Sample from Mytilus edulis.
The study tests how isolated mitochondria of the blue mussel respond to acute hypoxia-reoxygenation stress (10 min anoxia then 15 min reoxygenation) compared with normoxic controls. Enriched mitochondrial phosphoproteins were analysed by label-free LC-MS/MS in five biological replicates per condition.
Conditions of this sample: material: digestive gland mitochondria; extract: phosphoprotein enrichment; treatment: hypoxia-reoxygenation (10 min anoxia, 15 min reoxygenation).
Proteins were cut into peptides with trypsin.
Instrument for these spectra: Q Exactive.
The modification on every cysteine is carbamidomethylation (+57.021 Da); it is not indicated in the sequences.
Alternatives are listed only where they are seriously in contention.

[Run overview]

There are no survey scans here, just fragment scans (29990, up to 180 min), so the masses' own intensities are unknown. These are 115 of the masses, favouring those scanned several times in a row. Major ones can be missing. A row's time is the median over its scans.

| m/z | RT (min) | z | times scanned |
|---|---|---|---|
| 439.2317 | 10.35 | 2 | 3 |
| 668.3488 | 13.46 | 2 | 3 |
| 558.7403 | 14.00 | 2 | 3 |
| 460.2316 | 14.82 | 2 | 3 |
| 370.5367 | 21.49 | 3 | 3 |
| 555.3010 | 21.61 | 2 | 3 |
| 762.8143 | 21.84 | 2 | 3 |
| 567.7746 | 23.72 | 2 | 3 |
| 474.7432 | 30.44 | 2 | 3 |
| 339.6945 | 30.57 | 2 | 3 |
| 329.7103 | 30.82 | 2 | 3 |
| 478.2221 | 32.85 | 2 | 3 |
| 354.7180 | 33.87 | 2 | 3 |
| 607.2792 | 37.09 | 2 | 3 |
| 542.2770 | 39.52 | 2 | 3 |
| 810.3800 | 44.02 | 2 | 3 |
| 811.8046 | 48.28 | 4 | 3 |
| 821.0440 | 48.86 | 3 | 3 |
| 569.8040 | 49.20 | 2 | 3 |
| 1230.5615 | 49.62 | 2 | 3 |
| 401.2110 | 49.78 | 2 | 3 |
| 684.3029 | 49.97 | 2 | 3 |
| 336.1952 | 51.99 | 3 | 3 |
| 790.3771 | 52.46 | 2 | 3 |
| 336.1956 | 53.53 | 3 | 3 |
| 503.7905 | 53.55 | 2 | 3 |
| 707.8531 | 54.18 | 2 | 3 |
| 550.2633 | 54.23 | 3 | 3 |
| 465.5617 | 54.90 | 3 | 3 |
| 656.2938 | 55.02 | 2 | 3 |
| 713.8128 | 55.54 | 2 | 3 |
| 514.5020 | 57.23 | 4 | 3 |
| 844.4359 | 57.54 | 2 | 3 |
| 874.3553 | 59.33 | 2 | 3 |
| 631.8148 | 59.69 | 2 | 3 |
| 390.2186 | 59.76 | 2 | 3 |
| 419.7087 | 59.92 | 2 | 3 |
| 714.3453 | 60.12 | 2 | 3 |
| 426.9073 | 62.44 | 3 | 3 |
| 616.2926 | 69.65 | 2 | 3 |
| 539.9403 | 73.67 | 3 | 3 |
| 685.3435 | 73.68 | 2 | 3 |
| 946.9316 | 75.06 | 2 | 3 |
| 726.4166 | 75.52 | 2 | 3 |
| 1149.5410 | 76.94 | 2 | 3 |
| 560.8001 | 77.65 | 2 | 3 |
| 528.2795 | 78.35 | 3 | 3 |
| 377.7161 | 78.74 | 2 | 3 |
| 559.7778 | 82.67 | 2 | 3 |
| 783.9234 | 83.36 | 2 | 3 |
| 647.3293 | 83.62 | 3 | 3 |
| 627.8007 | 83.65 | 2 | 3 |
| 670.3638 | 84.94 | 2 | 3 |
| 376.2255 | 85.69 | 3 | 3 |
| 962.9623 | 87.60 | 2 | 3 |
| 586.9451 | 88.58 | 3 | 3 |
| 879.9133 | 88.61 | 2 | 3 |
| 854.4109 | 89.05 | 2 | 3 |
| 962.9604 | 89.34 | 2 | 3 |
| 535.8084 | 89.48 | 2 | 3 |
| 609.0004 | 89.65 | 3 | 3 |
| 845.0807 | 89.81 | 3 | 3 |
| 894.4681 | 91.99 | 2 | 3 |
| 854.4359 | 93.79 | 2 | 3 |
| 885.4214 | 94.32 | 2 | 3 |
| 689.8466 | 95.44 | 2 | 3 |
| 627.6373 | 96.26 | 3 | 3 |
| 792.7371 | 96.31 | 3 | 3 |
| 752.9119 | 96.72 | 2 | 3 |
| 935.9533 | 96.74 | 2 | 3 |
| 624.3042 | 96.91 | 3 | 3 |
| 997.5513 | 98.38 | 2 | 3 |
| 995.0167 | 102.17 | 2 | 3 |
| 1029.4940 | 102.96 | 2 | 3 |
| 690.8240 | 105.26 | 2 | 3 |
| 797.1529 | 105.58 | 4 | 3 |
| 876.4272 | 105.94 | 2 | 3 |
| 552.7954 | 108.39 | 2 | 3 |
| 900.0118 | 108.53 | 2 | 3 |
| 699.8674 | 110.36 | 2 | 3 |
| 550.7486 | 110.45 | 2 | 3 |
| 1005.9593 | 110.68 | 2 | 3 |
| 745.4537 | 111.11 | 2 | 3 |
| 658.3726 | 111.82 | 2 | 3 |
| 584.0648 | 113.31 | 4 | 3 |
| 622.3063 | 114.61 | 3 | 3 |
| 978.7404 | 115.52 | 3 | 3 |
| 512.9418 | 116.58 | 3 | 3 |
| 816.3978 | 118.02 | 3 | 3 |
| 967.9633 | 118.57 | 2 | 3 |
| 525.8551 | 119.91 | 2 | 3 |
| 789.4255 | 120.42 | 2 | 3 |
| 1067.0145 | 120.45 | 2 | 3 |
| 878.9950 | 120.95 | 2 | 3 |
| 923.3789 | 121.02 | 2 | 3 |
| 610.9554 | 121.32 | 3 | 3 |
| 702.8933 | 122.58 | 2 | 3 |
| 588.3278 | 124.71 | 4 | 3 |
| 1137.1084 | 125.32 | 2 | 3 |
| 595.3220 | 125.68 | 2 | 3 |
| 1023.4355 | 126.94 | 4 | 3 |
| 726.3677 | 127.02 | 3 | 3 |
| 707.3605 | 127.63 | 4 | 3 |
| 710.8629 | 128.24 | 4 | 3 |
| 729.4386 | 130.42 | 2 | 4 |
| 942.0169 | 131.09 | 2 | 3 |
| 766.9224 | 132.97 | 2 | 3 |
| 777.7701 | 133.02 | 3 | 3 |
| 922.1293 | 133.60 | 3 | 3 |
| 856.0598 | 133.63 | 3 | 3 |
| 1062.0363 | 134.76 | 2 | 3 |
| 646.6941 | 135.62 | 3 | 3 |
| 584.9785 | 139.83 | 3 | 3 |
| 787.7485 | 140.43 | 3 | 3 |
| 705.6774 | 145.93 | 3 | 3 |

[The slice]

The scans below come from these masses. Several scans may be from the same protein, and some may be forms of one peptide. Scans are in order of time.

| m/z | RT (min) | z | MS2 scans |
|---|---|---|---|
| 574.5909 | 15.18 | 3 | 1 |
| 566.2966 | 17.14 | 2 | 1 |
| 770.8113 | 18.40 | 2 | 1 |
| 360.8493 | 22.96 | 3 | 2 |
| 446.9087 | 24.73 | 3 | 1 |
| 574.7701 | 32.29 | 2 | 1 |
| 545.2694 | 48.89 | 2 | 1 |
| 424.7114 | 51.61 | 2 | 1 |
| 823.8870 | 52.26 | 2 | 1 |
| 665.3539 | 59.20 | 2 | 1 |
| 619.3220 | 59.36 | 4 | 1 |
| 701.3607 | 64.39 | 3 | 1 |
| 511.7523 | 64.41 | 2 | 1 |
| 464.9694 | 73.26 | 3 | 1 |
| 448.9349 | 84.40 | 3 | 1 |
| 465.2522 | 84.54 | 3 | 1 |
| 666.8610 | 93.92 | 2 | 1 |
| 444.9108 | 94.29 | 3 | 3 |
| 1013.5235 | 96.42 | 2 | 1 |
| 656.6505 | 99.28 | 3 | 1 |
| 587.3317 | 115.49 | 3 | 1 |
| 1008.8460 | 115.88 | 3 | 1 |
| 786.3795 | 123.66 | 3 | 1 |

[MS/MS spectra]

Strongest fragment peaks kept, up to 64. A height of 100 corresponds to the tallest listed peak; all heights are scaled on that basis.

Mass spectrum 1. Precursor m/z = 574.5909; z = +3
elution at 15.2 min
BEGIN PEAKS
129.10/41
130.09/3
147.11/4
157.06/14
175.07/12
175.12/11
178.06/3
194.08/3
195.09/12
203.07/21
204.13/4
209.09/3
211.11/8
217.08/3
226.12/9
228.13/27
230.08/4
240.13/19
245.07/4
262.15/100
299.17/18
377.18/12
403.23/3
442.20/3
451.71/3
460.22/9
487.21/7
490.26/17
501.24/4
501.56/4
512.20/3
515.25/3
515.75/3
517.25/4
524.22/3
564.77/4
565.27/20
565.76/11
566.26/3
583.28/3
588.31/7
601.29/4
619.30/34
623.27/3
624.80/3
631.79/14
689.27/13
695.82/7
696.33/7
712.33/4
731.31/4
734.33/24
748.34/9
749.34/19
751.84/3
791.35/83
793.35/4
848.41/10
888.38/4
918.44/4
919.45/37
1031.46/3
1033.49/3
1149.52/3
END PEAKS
Putative peptide: SDEKNDNKGDELDSR (almost certain, 99%)
Assignments: 262.15 y2; 791.35 y7; 919.45 y8; 619.30 y5; 734.33 y6; 203.07 b2; 490.26 y4; 631.79 y11^2+; 689.27 b6; 175.07 a2; 377.18 y3; 175.12 y1; 565.76 y10-H2O^2+; 460.22 y8^2+; 696.33 y12^2+ iso1; 487.21 internal DEKN; 695.82 y12^2+; 601.29 y5-H2O; 230.08 internal ND; 245.07 internal DE; 517.25 y9^2+; 566.26 y10-NH3^2+; 1033.49 y9; 623.27 y11-NH3^2+; 217.08 internal DE-CO; 751.84 y13-NH3^2+; 442.20 b4-H2O; 451.71 y8-NH3^2+

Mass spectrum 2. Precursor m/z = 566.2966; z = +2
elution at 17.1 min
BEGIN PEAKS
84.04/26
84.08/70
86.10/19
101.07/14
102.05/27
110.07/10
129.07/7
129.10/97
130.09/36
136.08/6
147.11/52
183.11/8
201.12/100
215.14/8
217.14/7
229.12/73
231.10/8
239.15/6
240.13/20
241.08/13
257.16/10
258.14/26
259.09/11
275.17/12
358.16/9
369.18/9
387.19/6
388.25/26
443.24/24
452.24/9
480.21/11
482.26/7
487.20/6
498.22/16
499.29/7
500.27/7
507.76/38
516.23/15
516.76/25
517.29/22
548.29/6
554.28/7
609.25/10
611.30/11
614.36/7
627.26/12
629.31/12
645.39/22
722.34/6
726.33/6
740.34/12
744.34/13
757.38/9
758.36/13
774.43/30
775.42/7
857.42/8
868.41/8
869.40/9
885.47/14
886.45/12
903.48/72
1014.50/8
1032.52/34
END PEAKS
Putative peptide: VEEEKELQK (almost certain, 99%)
Assignments: 201.12 a2; 129.10 y1-H2O; 229.12 b2; 903.48 y7; 84.08 immonium K-NH3; 147.11 y1; 507.76 y8-H2O^2+; 130.09 y1-NH3; 1032.52 y8; 774.43 y6; 102.05 immonium E; 388.25 y3; 258.14 y2-NH3; 84.04 immonium E-H2O; 516.76 y8^2+; 443.24 y7-H2O^2+; 645.39 y5; 517.29 y4; 86.10 immonium L/I; 516.23 internal EEEK; 101.07 immonium Q; 885.47 y7-H2O; 744.34 b6; 241.08 internal EE-H2O; 275.17 y2; 886.45 y7-NH3; 259.09 internal EE; 257.16 y2-H2O; 358.16 b3; 452.24 y7^2+; 369.18 internal EEK-H2O; 231.10 internal EE-CO; 857.42 b7; 1014.50 y8-H2O; 500.27 y4-NH3; 499.29 y4-H2O; 387.19 internal EEK; 726.33 b6-H2O; 487.20 b4

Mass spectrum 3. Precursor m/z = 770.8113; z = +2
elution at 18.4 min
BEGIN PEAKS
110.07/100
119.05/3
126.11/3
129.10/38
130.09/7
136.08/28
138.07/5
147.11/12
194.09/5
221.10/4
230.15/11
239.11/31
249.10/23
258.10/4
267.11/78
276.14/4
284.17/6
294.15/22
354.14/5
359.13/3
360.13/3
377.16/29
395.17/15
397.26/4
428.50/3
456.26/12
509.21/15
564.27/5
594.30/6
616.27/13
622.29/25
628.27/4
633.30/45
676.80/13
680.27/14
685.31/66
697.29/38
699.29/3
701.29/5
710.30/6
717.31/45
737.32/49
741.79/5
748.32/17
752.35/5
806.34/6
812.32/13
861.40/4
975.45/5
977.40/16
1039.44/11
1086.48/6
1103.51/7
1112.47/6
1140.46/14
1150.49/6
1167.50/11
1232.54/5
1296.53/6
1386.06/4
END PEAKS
Putative peptide: no peptide assigned

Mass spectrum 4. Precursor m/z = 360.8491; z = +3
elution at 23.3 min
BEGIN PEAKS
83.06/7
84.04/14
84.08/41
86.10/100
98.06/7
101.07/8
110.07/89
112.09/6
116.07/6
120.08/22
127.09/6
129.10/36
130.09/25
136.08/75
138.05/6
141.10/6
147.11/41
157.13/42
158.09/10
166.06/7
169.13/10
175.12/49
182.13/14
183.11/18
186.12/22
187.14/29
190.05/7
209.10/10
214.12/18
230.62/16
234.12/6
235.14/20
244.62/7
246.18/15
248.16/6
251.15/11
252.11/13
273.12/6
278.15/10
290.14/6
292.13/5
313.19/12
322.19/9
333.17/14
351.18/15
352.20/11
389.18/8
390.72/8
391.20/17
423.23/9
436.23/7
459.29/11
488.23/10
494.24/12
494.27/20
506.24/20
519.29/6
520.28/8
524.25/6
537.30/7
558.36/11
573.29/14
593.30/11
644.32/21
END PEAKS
Putative peptide: HNVHVGFDR (almost certain, 99%)
Assignments: 110.07 immonium H; 175.12 y1; 120.08 immonium F; 644.32 b6; 351.18 b3; 333.17 b3-H2O; 252.11 b2; 494.24 y4; 593.30 y5; 158.09 y1-NH3; 488.23 b4; 244.62 b4^2+; 112.09 immonium R-NH3; 273.12 y2-NH3; 290.14 y2

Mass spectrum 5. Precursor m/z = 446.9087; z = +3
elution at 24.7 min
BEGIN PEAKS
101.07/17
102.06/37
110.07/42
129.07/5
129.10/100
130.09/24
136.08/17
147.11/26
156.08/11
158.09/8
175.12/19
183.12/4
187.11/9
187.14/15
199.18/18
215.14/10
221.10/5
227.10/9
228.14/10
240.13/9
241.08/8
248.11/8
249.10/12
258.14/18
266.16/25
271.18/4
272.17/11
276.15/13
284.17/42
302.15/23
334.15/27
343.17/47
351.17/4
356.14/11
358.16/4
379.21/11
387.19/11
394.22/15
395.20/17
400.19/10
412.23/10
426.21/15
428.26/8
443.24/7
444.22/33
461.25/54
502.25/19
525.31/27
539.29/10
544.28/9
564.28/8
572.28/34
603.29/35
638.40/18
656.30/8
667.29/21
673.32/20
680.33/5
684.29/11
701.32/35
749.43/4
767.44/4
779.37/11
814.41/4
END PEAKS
Putative peptide: RADTQELLQHK (almost certain, 99%)
Assignments: 129.10 y1-H2O; 343.17 b3; 284.17 y2; 110.07 immonium H; 102.06 immonium E; 701.32 b6; 572.28 b5; 444.22 b4; 525.31 y4; 147.11 y1; 266.16 y2-H2O; 130.09 y1-NH3; 673.32 a6; 638.40 y5; 101.07 immonium Q; 395.20 y3-NH3; 394.22 y3-H2O; 426.21 b4-H2O; 684.29 b6-NH3; 379.21 internal LQH; 228.14 b2; 412.23 y3; 544.28 a5; 767.44 y6; 351.17 b6^2+; 749.43 y6-H2O; 814.41 b7

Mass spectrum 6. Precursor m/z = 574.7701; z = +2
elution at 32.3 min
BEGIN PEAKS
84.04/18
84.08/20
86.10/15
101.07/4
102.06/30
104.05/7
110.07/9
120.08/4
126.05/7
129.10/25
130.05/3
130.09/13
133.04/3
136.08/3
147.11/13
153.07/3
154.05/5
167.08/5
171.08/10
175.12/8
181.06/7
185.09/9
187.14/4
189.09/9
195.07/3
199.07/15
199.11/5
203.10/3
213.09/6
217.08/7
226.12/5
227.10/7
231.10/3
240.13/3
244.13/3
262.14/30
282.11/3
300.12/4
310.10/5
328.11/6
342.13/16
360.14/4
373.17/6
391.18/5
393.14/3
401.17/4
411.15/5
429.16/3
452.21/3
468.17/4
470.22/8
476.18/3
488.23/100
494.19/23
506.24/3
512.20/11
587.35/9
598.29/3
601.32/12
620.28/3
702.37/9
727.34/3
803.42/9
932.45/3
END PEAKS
Putative peptide: ESETTIPEDK (almost certain, 99%)
Assignments: 488.23 y4; 102.06 a1; 262.14 y2; 129.10 y1-H2O; 84.08 immonium K-NH3; 84.04 immonium E-H2O; 342.13 internal PED; 86.10 immonium L/I; 199.07 b2-H2O; 147.11 y1; 130.09 y1-NH3; 601.32 y5; 803.42 y7; 702.37 y6; 189.09 a2; 185.09 internal TT-H2O; 470.22 y4-H2O; 227.10 internal PE; 217.08 b2; 373.17 y3-H2O; 328.11 b3-H2O; 213.09 internal ET-H2O; 391.18 y3; 199.11 internal PE-CO; 932.45 y8; 429.16 b4-H2O; 231.10 internal ET; 244.13 y2-H2O; 203.10 internal TT

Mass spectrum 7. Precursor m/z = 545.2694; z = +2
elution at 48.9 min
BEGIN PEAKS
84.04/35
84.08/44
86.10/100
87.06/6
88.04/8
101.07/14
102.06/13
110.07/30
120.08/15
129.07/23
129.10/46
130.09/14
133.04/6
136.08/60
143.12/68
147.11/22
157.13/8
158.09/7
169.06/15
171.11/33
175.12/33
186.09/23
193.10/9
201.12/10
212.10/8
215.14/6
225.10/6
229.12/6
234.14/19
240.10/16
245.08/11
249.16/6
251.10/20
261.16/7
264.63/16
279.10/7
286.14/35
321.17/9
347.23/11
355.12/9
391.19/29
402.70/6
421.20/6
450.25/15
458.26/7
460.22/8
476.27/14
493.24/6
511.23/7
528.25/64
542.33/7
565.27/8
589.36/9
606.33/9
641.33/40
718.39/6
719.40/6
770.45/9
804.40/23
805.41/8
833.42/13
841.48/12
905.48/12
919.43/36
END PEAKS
Putative peptide: GLDYLHSER (almost certain, 99%)
Assignments: 86.10 immonium L/I; 143.12 a2; 528.25 y4; 136.08 immonium Y; 641.33 y5; 919.43 y7; 286.14 b3; 84.04 immonium E-H2O; 171.11 b2; 175.12 y1; 110.07 immonium H; 391.19 y3; 804.40 y6; 251.10 internal DY-CO; 264.63 y4^2+; 102.06 immonium E; 201.12 internal LD-CO; 321.17 y5^2+; 460.22 y7^2+; 88.04 immonium D; 279.10 internal DY; 158.09 y1-NH3; 511.23 y4-NH3; 229.12 internal LD; 225.10 internal HS; 402.70 y6^2+

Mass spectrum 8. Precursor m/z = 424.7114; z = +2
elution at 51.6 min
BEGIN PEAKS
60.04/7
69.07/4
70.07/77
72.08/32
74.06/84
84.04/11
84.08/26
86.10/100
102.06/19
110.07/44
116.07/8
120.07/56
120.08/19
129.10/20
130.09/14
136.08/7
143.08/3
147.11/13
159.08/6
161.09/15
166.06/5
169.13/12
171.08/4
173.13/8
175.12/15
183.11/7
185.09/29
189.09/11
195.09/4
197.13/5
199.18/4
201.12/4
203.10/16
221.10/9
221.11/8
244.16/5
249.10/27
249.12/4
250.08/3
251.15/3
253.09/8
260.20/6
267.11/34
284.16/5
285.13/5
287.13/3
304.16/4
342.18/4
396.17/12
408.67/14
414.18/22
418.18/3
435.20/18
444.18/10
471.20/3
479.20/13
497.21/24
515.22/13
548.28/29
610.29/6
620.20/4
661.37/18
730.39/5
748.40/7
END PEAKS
Putative peptide: EHFTITT (almost certain, 99%)
Assignments: 86.10 immonium L/I; 74.06 immonium T; 120.07 y1; 110.07 immonium H; 267.11 b2; 249.10 b2-H2O; 497.21 b4-H2O; 414.18 b3; 120.08 immonium F; 102.06 a1; 203.10 y2-H2O; 515.22 b4; 396.17 b3-H2O; 84.04 immonium E-H2O; 221.11 y2; 610.29 b5-H2O

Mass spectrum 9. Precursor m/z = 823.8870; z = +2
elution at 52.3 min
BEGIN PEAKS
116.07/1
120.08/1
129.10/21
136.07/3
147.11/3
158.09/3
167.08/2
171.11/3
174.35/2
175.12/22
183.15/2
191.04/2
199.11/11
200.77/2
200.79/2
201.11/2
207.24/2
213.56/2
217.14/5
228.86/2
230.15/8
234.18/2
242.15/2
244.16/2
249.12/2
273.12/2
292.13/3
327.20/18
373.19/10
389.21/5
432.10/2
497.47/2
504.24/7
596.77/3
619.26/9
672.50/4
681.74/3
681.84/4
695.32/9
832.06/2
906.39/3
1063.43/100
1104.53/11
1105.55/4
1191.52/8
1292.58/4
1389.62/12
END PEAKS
Putative peptide: SGLPTKPMTDDDVDR (almost certain, 99%)
Assignments: 1063.43 y9; 175.12 y1; 327.20 internal PTK; 1389.62 y12; 199.11 internal PT; 695.32 y12^2+; 619.26 y5; 1191.52 y10; 230.15 a3; 504.24 y4; 389.21 y3; 1292.58 y11; 158.09 y1-NH3; 171.11 internal GL; 273.12 y2-NH3

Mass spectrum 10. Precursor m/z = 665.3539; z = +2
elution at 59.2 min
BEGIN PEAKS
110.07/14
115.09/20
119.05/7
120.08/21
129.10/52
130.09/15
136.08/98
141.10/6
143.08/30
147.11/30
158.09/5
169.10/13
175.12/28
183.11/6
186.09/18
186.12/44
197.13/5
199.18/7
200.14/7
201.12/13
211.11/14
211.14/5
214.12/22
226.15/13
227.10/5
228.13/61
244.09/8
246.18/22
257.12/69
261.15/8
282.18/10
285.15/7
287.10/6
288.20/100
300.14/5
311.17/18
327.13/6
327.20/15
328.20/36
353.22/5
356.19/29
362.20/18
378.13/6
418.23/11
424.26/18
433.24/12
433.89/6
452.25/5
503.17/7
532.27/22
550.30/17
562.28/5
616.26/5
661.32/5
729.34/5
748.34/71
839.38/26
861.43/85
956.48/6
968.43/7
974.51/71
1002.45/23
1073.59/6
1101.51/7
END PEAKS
Putative peptide: AANVLLSENGDVK (almost certain, 99%)
Assignments: 861.43 y8; 974.51 y9; 748.34 y7; 257.12 b3; 129.10 y1-H2O; 328.20 a4; 143.08 b2; 147.11 y1; 356.19 b4; 532.27 y5; 246.18 y2; 115.09 a2; 130.09 y1-NH3; 418.23 y4; 285.15 internal ANV; 1073.59 y10; 287.10 internal NGD; 661.32 y6; 452.25 b5-NH3
Probable second peptide in the scan: INVYYNEATGGK (2+, m/z 664.83): 228.13 b2; 261.15 y3; 327.20 b3; 362.20 y4; 433.24 y5; 562.28 y6; 839.38 y8; 1002.45 y9

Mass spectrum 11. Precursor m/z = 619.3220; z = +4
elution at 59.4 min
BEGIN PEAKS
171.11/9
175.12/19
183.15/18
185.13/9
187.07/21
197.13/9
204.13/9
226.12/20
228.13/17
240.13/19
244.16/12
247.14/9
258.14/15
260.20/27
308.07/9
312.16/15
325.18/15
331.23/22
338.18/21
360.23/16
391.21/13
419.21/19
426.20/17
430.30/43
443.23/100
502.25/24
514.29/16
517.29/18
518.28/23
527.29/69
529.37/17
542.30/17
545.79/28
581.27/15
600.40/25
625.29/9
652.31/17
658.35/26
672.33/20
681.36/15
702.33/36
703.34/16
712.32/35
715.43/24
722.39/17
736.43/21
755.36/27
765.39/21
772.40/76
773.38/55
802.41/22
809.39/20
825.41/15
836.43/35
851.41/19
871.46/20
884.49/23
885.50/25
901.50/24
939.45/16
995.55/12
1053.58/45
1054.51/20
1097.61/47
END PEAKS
Putative peptide: KLGSGASGNVCM[+15.9949]AKPVDADAVVAIK (almost certain, 99%)
Assignments: 772.40 b9; 1097.61 y11; 430.30 y4; 260.20 y2; 755.36 b9-NH3; 658.35 b8; 600.40 y6; 901.50 y9; 715.43 y7; 802.41 y15^2+; 331.23 y3; 871.46 b10; 240.13 internal LGS-H2O; 529.37 y5; 722.39 y14^2+; 514.29 b6; 312.16 internal PVD; 258.14 internal LGS; 625.29 b13^2+

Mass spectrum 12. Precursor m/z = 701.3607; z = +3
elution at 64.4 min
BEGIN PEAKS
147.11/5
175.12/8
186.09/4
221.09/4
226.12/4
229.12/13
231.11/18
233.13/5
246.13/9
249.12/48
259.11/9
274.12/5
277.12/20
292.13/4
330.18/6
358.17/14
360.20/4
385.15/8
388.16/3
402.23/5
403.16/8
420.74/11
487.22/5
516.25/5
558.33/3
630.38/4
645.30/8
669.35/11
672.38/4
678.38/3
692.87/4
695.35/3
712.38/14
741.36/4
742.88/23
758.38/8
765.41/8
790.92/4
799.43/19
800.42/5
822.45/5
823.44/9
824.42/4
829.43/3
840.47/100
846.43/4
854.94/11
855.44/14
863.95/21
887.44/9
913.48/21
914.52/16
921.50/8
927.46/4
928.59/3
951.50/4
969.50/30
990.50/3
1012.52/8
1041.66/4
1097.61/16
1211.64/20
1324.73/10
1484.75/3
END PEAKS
Putative peptide: EFVELCLNKEPANRPSAK (almost certain, 99%)
Assignments: 840.47 y8; 249.12 a2; 969.50 y9; 742.88 y13^2+; 863.95 y15^2+; 913.48 y16^2+; 277.12 b2; 1211.64 y11; 799.43 y14^2+; 1097.61 y10; 358.17 b3-H2O; 855.44 y15-NH3^2+; 229.12 internal VE; 420.74 y8^2+; 854.94 y15-H2O^2+; 1324.73 y12; 823.44 y8-NH3; 246.13 internal LC-CO; 259.11 b2-H2O; 385.15 internal ELC-H2O; 403.16 internal ELC; 147.11 y1; 402.23 y4; 274.12 internal LC; 516.25 internal ELCL; 822.45 y8-H2O; 487.22 b4-H2O; 672.38 y6; 951.50 y9-H2O; 790.92 y14-NH3^2+; 1484.75 y13; 388.16 internal CLN; 695.35 parent-H2O^3+; 558.33 y5

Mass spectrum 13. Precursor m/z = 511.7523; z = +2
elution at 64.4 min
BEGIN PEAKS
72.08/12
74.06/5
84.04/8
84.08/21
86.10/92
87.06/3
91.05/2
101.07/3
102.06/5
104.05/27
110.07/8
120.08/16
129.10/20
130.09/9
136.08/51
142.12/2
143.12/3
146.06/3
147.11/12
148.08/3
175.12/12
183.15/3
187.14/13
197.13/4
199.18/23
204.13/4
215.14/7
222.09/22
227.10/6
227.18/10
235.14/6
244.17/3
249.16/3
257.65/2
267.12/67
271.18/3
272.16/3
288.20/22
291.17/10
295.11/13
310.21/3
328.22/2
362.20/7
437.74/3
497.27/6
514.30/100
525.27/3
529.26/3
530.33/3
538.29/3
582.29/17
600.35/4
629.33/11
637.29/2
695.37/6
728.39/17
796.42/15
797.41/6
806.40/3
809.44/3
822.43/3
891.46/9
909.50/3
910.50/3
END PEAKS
Putative peptide: MYVDPEIR (almost certain, 99%)
Assignments: 514.30 y4; 86.10 immonium L/I; 267.12 a2; 136.08 immonium Y; 104.05 immonium M; 288.20 y2; 728.39 y6; 295.11 b2; 72.08 immonium V; 175.12 y1; 629.33 y5; 891.46 y7; 84.04 immonium E-H2O; 227.10 internal PE; 497.27 y4-NH3; 102.06 immonium E; 271.18 y2-NH3; 257.65 y4^2+

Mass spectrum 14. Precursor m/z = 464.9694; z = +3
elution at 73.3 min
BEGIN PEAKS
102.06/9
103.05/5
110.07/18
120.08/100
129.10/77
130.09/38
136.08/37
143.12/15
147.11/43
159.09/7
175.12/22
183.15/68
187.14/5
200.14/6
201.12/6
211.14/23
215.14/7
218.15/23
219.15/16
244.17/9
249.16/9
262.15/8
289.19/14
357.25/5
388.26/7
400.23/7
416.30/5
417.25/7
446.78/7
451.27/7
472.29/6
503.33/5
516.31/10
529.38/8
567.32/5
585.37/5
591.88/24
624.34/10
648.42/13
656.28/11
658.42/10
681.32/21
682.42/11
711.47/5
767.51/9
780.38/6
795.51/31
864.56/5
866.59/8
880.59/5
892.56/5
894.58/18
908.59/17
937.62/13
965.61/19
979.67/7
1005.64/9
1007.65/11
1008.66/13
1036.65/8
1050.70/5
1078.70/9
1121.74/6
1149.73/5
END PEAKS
Putative peptide: PLTTLRPLIVAAK (almost certain, 99%)
Assignments: 129.10 y1-H2O; 183.15 a2; 147.11 y1; 130.09 y1-NH3; 591.88 y11^2+; 218.15 y2; 211.14 b2; 289.19 y3; 648.42 y12^2+; 682.42 b6; 1005.64 b9; 388.26 y4; 446.78 b8^2+; 201.12 y2-NH3; 472.29 internal TTLR; 200.14 y2-H2O; 503.33 b9^2+; 711.47 y7; 892.56 b8; 864.56 a8

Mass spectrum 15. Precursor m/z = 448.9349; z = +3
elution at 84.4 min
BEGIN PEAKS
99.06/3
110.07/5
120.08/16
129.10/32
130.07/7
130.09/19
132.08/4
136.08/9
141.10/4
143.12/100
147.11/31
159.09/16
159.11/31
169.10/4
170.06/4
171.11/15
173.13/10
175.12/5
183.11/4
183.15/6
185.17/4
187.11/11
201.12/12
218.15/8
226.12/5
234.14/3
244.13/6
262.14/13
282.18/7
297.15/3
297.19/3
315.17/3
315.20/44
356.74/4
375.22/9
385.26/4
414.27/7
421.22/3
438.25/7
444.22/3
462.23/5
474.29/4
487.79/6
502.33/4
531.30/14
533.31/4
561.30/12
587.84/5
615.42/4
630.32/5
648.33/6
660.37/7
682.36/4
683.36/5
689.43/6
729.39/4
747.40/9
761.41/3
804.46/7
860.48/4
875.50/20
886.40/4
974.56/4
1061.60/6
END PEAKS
Putative peptide: GIISVADKFVPAK (almost certain, 99%)
Assignments: 143.12 a2; 315.20 y3; 129.10 y1-H2O; 147.11 y1; 159.11 internal SV-CO; 875.50 y8; 130.09 y1-NH3; 120.08 immonium F; 171.11 b2; 531.30 y10^2+; 201.12 y2-NH3; 187.11 internal SV; 218.15 y2; 804.46 y7; 438.25 y8^2+; 414.27 y4; 689.43 y6; 1061.60 y10; 244.13 internal DK; 487.79 y9^2+; 587.84 y11^2+; 169.10 internal PA; 141.10 internal PA-CO; 974.56 y9; 315.17 internal ADK; 297.19 y3-H2O

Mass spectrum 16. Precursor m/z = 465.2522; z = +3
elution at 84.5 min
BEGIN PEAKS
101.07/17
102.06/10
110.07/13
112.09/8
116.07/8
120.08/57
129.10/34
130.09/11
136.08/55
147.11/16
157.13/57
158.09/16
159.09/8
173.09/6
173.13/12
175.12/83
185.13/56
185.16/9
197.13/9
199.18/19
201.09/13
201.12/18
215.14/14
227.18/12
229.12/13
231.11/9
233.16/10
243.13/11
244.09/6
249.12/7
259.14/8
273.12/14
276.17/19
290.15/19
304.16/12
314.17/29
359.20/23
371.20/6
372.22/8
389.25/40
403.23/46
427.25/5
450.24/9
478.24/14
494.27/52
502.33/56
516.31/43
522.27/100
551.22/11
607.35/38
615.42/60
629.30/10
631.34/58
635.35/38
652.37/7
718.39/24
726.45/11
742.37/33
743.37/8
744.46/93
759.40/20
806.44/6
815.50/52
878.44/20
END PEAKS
Putative peptide: RTTYLQDLIDR (almost certain, 99%)
Assignments: 522.27 b4; 175.12 y1; 631.34 y5; 136.08 immonium Y; 494.27 a4; 403.23 y3; 516.31 y4; 635.35 b5; 607.35 a5; 742.37 y6-NH3; 359.20 b3; 759.40 y6; 878.44 b7; 290.15 y2; 101.07 immonium Q; 158.09 y1-NH3; 273.12 y2-NH3; 112.09 immonium R-NH3; 371.20 y6-H2O^2+

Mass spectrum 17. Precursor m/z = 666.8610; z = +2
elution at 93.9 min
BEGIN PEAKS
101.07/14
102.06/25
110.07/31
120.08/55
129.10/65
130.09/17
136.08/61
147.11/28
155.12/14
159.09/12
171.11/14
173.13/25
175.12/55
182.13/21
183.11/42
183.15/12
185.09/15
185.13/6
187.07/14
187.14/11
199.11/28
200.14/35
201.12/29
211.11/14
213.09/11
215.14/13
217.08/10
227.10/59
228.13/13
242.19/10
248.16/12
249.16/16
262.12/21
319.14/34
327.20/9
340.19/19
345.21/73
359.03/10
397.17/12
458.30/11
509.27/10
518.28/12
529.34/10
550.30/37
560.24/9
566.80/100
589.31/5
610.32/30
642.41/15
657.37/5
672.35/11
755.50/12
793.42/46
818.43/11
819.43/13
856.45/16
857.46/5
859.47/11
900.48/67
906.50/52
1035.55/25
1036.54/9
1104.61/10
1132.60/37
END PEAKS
Putative peptide: LSPELKDFLDR (almost certain, 99%)
Assignments: 566.80 y9^2+; 120.08 immonium F; 175.12 y1; 906.50 y7; 793.42 y6; 183.11 b2-H2O; 550.30 y4; 1132.60 y9; 610.32 y10^2+; 201.12 b2; 1035.55 y8; 102.06 immonium E; 173.13 a2; 340.19 internal PEL; 518.28 y8^2+; 509.27 y8-H2O^2+

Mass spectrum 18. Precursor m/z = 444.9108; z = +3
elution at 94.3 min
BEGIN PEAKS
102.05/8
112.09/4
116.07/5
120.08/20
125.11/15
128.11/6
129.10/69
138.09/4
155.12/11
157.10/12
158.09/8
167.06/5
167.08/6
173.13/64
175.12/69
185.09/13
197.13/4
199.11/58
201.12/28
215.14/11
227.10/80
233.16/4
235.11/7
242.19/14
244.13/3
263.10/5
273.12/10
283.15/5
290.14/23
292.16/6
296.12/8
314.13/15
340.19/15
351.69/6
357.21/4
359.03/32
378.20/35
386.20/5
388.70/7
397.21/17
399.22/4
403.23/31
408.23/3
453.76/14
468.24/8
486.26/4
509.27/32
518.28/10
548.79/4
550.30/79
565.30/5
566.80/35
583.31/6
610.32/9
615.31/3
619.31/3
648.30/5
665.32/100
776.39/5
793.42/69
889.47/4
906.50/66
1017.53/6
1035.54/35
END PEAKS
The same neutral mass as scan 17, at another charge and at about the same time. Shared peaks include that scan's y1, y4, y6, y7, y8, y8^2+, y9^2+ and y10^2+.
Putative peptide: LSPELKDFLDR (almost certain, 99%)
Assignments: 665.32 y5; 227.10 internal PE; 550.30 y4; 793.42 y6; 175.12 y1; 906.50 y7; 173.13 a2; 199.11 internal PE-CO; 378.20 y9^3+; 566.80 y9^2+; 1035.54 y8; 509.27 y8-H2O^2+; 403.23 y3; 201.12 b2; 290.14 y2; 120.08 immonium F; 397.21 y6^2+; 314.13 internal SPE; 340.19 internal PEL; 242.19 internal LK; 453.76 y7^2+; 185.09 internal SP; 157.10 internal SP-CO; 273.12 y2-NH3; 518.28 y8^2+; 610.32 y10^2+; 158.09 y1-NH3; 296.12 internal SPE-H2O; 102.05 immonium E; 235.11 internal DF-CO; 388.70 y6-NH3^2+; 583.31 internal PELKD; 167.08 internal SP-H2O; 1017.53 y8-H2O; 263.10 internal DF; 648.30 y5-NH3; 776.39 y6-NH3; 386.20 y3-NH3; 889.47 y7-NH3; 112.09 immonium R-NH3; 357.21 internal LKD; 486.26 internal ELKD; 244.13 internal KD

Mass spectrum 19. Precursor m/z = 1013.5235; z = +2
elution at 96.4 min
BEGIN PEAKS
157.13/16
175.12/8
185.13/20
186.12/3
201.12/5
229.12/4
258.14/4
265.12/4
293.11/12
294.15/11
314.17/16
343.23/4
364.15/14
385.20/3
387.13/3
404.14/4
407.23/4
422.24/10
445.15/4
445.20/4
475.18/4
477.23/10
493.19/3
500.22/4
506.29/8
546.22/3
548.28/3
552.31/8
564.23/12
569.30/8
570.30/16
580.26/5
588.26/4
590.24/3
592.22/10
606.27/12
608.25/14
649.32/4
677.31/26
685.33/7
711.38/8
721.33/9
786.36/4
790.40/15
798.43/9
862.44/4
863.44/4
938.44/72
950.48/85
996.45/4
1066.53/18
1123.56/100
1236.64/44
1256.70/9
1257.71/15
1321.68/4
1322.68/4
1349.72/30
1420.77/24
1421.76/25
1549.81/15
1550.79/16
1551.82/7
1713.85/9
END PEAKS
Putative peptide: ALEYEALIGKPCEITYR (almost certain, 99%)
Assignments: 1123.56 y9; 938.44 y7; 1236.64 y10; 1349.72 y11; 677.31 b6; 1421.76 y12 iso1; 1420.77 y12; 185.13 b2; 1066.53 y8; 157.13 a2; 314.17 b3; 1549.81 y13; 790.40 b7; 364.15 internal YEA; 606.27 b5; 293.11 internal EY; 477.23 b4; 552.31 y4; 175.12 y1; 649.32 a6; 265.12 internal TY; 588.26 b5-H2O; 500.22 internal PCEI; 493.19 internal EYEA; 387.13 internal PCE; 186.12 internal GK

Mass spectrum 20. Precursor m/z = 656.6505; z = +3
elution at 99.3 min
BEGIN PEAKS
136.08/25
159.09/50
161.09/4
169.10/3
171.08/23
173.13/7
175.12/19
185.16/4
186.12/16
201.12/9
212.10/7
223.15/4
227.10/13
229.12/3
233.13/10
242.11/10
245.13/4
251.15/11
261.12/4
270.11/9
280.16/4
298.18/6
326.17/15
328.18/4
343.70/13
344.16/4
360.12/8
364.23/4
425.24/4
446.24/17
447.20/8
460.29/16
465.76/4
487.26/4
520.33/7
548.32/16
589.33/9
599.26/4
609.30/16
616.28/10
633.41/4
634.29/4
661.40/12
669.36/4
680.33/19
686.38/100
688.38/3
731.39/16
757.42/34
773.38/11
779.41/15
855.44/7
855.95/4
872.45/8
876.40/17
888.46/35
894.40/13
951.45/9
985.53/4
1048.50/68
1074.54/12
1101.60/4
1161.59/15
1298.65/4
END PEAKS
Putative peptide: QTM[+15.9949]VGTPYWMAPEVVSR (almost certain, 99%)
Assignments: 686.38 y6; 159.09 immonium W; 888.46 y8; 757.42 y7; 136.08 immonium Y; 175.12 y1; 876.40 b8-H2O; 460.29 y4; 326.17 internal PEV; 343.70 y6^2+; 894.40 b8; 227.10 internal PE; 1074.54 y9; 233.13 internal PY-CO; 616.28 b6-H2O; 589.33 y5; 201.12 internal EV-CO; 447.20 internal PYW; 360.12 b3-NH3; 212.10 b2-H2O; 261.12 internal PY; 328.18 internal EVV; 634.29 b6; 245.13 y2-NH3; 425.24 internal PEVV; 669.36 y6-NH3; 229.12 internal EV; 169.10 internal AP

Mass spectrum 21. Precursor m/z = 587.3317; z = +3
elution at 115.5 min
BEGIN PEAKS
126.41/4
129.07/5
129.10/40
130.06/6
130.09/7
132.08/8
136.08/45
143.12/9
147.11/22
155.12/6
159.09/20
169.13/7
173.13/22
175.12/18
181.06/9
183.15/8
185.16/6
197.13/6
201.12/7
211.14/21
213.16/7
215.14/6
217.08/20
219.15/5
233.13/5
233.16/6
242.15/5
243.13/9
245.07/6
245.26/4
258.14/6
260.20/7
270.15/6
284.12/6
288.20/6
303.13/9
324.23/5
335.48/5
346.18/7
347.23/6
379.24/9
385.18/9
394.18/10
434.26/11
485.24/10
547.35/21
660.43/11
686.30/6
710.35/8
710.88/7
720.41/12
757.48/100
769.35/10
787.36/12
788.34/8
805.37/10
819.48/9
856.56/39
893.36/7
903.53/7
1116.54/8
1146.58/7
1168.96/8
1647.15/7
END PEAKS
Putative peptide: QSSSLSNTVVPLLSSLK (almost certain, 99%)
Assignments: 757.48 y7; 129.10 y1-H2O; 856.56 y8; 147.11 y1; 547.35 y5; 787.36 b8-H2O; 434.26 y4; 660.43 y6; 805.37 b8; 485.24 b5-H2O; 303.13 b3; 379.24 y7^2+; 788.34 b8-NH3; 130.09 y1-NH3; 260.20 y2; 686.30 b7-H2O; 347.23 y3; 324.23 internal PLL

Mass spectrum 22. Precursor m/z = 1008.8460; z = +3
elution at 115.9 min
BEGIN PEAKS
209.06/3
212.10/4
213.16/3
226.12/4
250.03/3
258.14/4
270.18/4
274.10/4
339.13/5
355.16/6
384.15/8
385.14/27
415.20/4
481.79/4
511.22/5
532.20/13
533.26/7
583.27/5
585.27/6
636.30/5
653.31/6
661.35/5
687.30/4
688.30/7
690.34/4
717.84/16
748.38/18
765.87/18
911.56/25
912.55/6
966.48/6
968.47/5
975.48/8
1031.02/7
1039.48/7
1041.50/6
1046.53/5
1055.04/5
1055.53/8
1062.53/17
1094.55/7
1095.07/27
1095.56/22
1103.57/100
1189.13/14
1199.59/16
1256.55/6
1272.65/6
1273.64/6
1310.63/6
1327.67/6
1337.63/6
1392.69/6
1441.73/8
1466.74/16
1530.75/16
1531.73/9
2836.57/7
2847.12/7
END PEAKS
Putative peptide: QTGDFVGLPPAWNSLLQHSNISKEEQK picked at isotope +1 (highly likely, 90%)
Assignments: 1103.57 y19^2+; 385.14 b4-NH3; 1095.07 y19-NH3^2+; 748.38 y6; 1062.53 y9; 1199.59 y10; 532.20 b5-NH3; 384.15 b4-H2O; 1055.53 y18^2+ iso1; 1094.55 y19-H2O^2+; 688.30 b7-NH3; 533.26 y4; 1327.67 y11; 1310.63 y11-NH3; 1055.04 y18^2+; 661.35 y5; 1046.53 y18-NH3^2+; 212.10 b2-H2O; 687.30 b7-H2O; 270.18 internal VGL; 258.14 y2-NH3

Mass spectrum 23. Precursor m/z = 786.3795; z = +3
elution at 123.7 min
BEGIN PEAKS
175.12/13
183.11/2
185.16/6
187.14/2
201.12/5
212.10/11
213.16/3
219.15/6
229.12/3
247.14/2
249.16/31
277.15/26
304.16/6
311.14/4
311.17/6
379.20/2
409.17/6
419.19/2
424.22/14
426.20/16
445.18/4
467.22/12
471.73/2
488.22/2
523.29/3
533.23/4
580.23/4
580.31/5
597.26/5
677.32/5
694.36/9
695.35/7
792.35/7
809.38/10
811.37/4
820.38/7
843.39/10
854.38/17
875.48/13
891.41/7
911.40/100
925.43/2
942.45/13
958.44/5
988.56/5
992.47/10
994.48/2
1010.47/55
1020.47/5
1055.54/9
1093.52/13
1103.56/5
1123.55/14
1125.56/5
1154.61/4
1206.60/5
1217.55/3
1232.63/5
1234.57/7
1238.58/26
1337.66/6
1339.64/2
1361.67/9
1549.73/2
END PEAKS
Putative peptide: LYFVGDNPNVDIVGCNLYER (almost certain, 99%)
Assignments: 911.40 y7; 1010.47 y8; 249.16 a2; 1238.58 y10; 277.15 b2; 854.38 y6; 426.20 internal PNVD; 424.22 b3; 1123.55 y9; 175.12 y1; 467.22 y3; 212.10 internal NP; 992.47 y8-H2O; 809.38 b7; 694.36 y5; 792.35 b7-NH3; 1234.57 b11; 185.16 internal IV-CO; 304.16 y2; 219.15 internal FV-CO; 311.17 internal PNV; 1337.66 y11; 958.44 y17-H2O^2+; 201.12 internal DI-CO; 580.31 b5; 1020.47 b9; 677.32 b6-H2O; 311.14 internal YF; 445.18 internal GCNL; 229.12 internal DI; 213.16 internal IV; 523.29 b4; 1217.55 b11-NH3; 247.14 internal FV; 419.19 y6-NH3^2+

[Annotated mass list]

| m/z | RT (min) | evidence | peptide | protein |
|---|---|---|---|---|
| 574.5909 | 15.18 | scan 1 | SDEKNDNKGDELDSR | a variant or close relative of non-specific serine/threonine protein kinase (A0A8S3VER9) |
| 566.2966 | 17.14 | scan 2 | VEEEKELQK | Coatomer subunit beta (A0A8S3SQH0) |
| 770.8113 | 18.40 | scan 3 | unknown | - |
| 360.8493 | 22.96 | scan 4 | HNVHVGFDR | non-specific serine/threonine protein kinase (A0A8S3VER9) |
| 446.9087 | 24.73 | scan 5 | RADTQELLQHK | non-specific serine/threonine protein kinase (A0A8S3VER9) |
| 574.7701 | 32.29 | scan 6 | ESETTIPEDK | Haloacid dehalogenase-like hydrolase domain-containing 5 (A0A8S3VKH6) |
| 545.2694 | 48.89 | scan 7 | GLDYLHSER | non-specific serine/threonine protein kinase (A0A8S3VAQ7) |
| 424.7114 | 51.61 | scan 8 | EHFTITT | Haloacid dehalogenase-like hydrolase domain-containing 5 (A0A8S3VKH6) |
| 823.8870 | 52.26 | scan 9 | SGLPTKPMTDDDVDR | Coatomer subunit beta (A0A8S3SQH0) |
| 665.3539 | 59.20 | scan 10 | AANVLLSENGDVK | non-specific serine/threonine protein kinase (A0A8S3VAQ7) |
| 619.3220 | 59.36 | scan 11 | KLGSGASGNVCM[+15.9949]AKPVDADAVVAIK | non-specific serine/threonine protein kinase (A0A8S3VER9) |
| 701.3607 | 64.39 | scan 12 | EFVELCLNKEPANRPSAK | non-specific serine/threonine protein kinase (A0A8S3VAQ7) |
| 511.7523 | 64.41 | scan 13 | MYVDPEIR | non-specific serine/threonine protein kinase (A0A8S3VAQ7) |
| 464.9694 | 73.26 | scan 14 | PLTTLRPLIVAAK | non-specific serine/threonine protein kinase (A0A8S3VER9) |
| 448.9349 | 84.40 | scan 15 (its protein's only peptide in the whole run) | GIISVADKFVPAK | Mitochondrial pyruvate carrier (A0A8S3VP07) (rests on one peptide) |
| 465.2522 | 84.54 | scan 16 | RTTYLQDLIDR | non-specific serine/threonine protein kinase (A0A8S3VAQ7) |
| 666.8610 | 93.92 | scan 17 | LSPELKDFLDR | non-specific serine/threonine protein kinase (A0A8S3VER9) |
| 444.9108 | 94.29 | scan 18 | LSPELKDFLDR | non-specific serine/threonine protein kinase (A0A8S3VER9) |
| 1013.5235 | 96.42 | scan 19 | ALEYEALIGKPCEITYR | Haloacid dehalogenase-like hydrolase domain-containing 5 (A0A8S3VKH6) |
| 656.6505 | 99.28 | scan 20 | QTM[+15.9949]VGTPYWMAPEVVSR | non-specific serine/threonine protein kinase (A0A8S3VER9) |
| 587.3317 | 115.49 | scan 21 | QSSSLSNTVVPLLSSLK | non-specific serine/threonine protein kinase (A0A8S3VAQ7) |
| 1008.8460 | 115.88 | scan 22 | QTGDFVGLPPAWNSLLQHSNISKEEQK picked at isotope +1 | non-specific serine/threonine protein kinase (A0A8S3VER9) |
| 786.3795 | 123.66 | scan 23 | LYFVGDNPNVDIVGCNLYER | Haloacid dehalogenase-like hydrolase domain-containing 5 (A0A8S3VKH6) |

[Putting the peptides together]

- Scans 1, 4, 5, 11, 14, 17, 18, 20 and 22: 8 peptides of non-specific serine/threonine protein kinase (MEDL_66138, A0A8S3VER9) or of its close relatives.
- Scans 2 and 9: 2 peptides of Coatomer subunit beta (MEDL_36362, A0A8S3SQH0). These scans cover residues 621-635 and 670-678 of its 981 residues.
- Scans 6, 8, 19 and 23: 4 peptides of Haloacid dehalogenase-like hydrolase domain-containing 5 (MEDL_65606, A0A8S3VKH6). These scans cover residues 265-281, 303-322, 379-388 and 423-429 of its 429 residues.
- Scans 7, 10, 12, 13, 16 and 21: 6 peptides of non-specific serine/threonine protein kinase (MEDL_63589, A0A8S3VAQ7). These scans cover residues 21-28, 136-144, 152-164, 254-271, 284-294 and 498-514 of its 584 residues.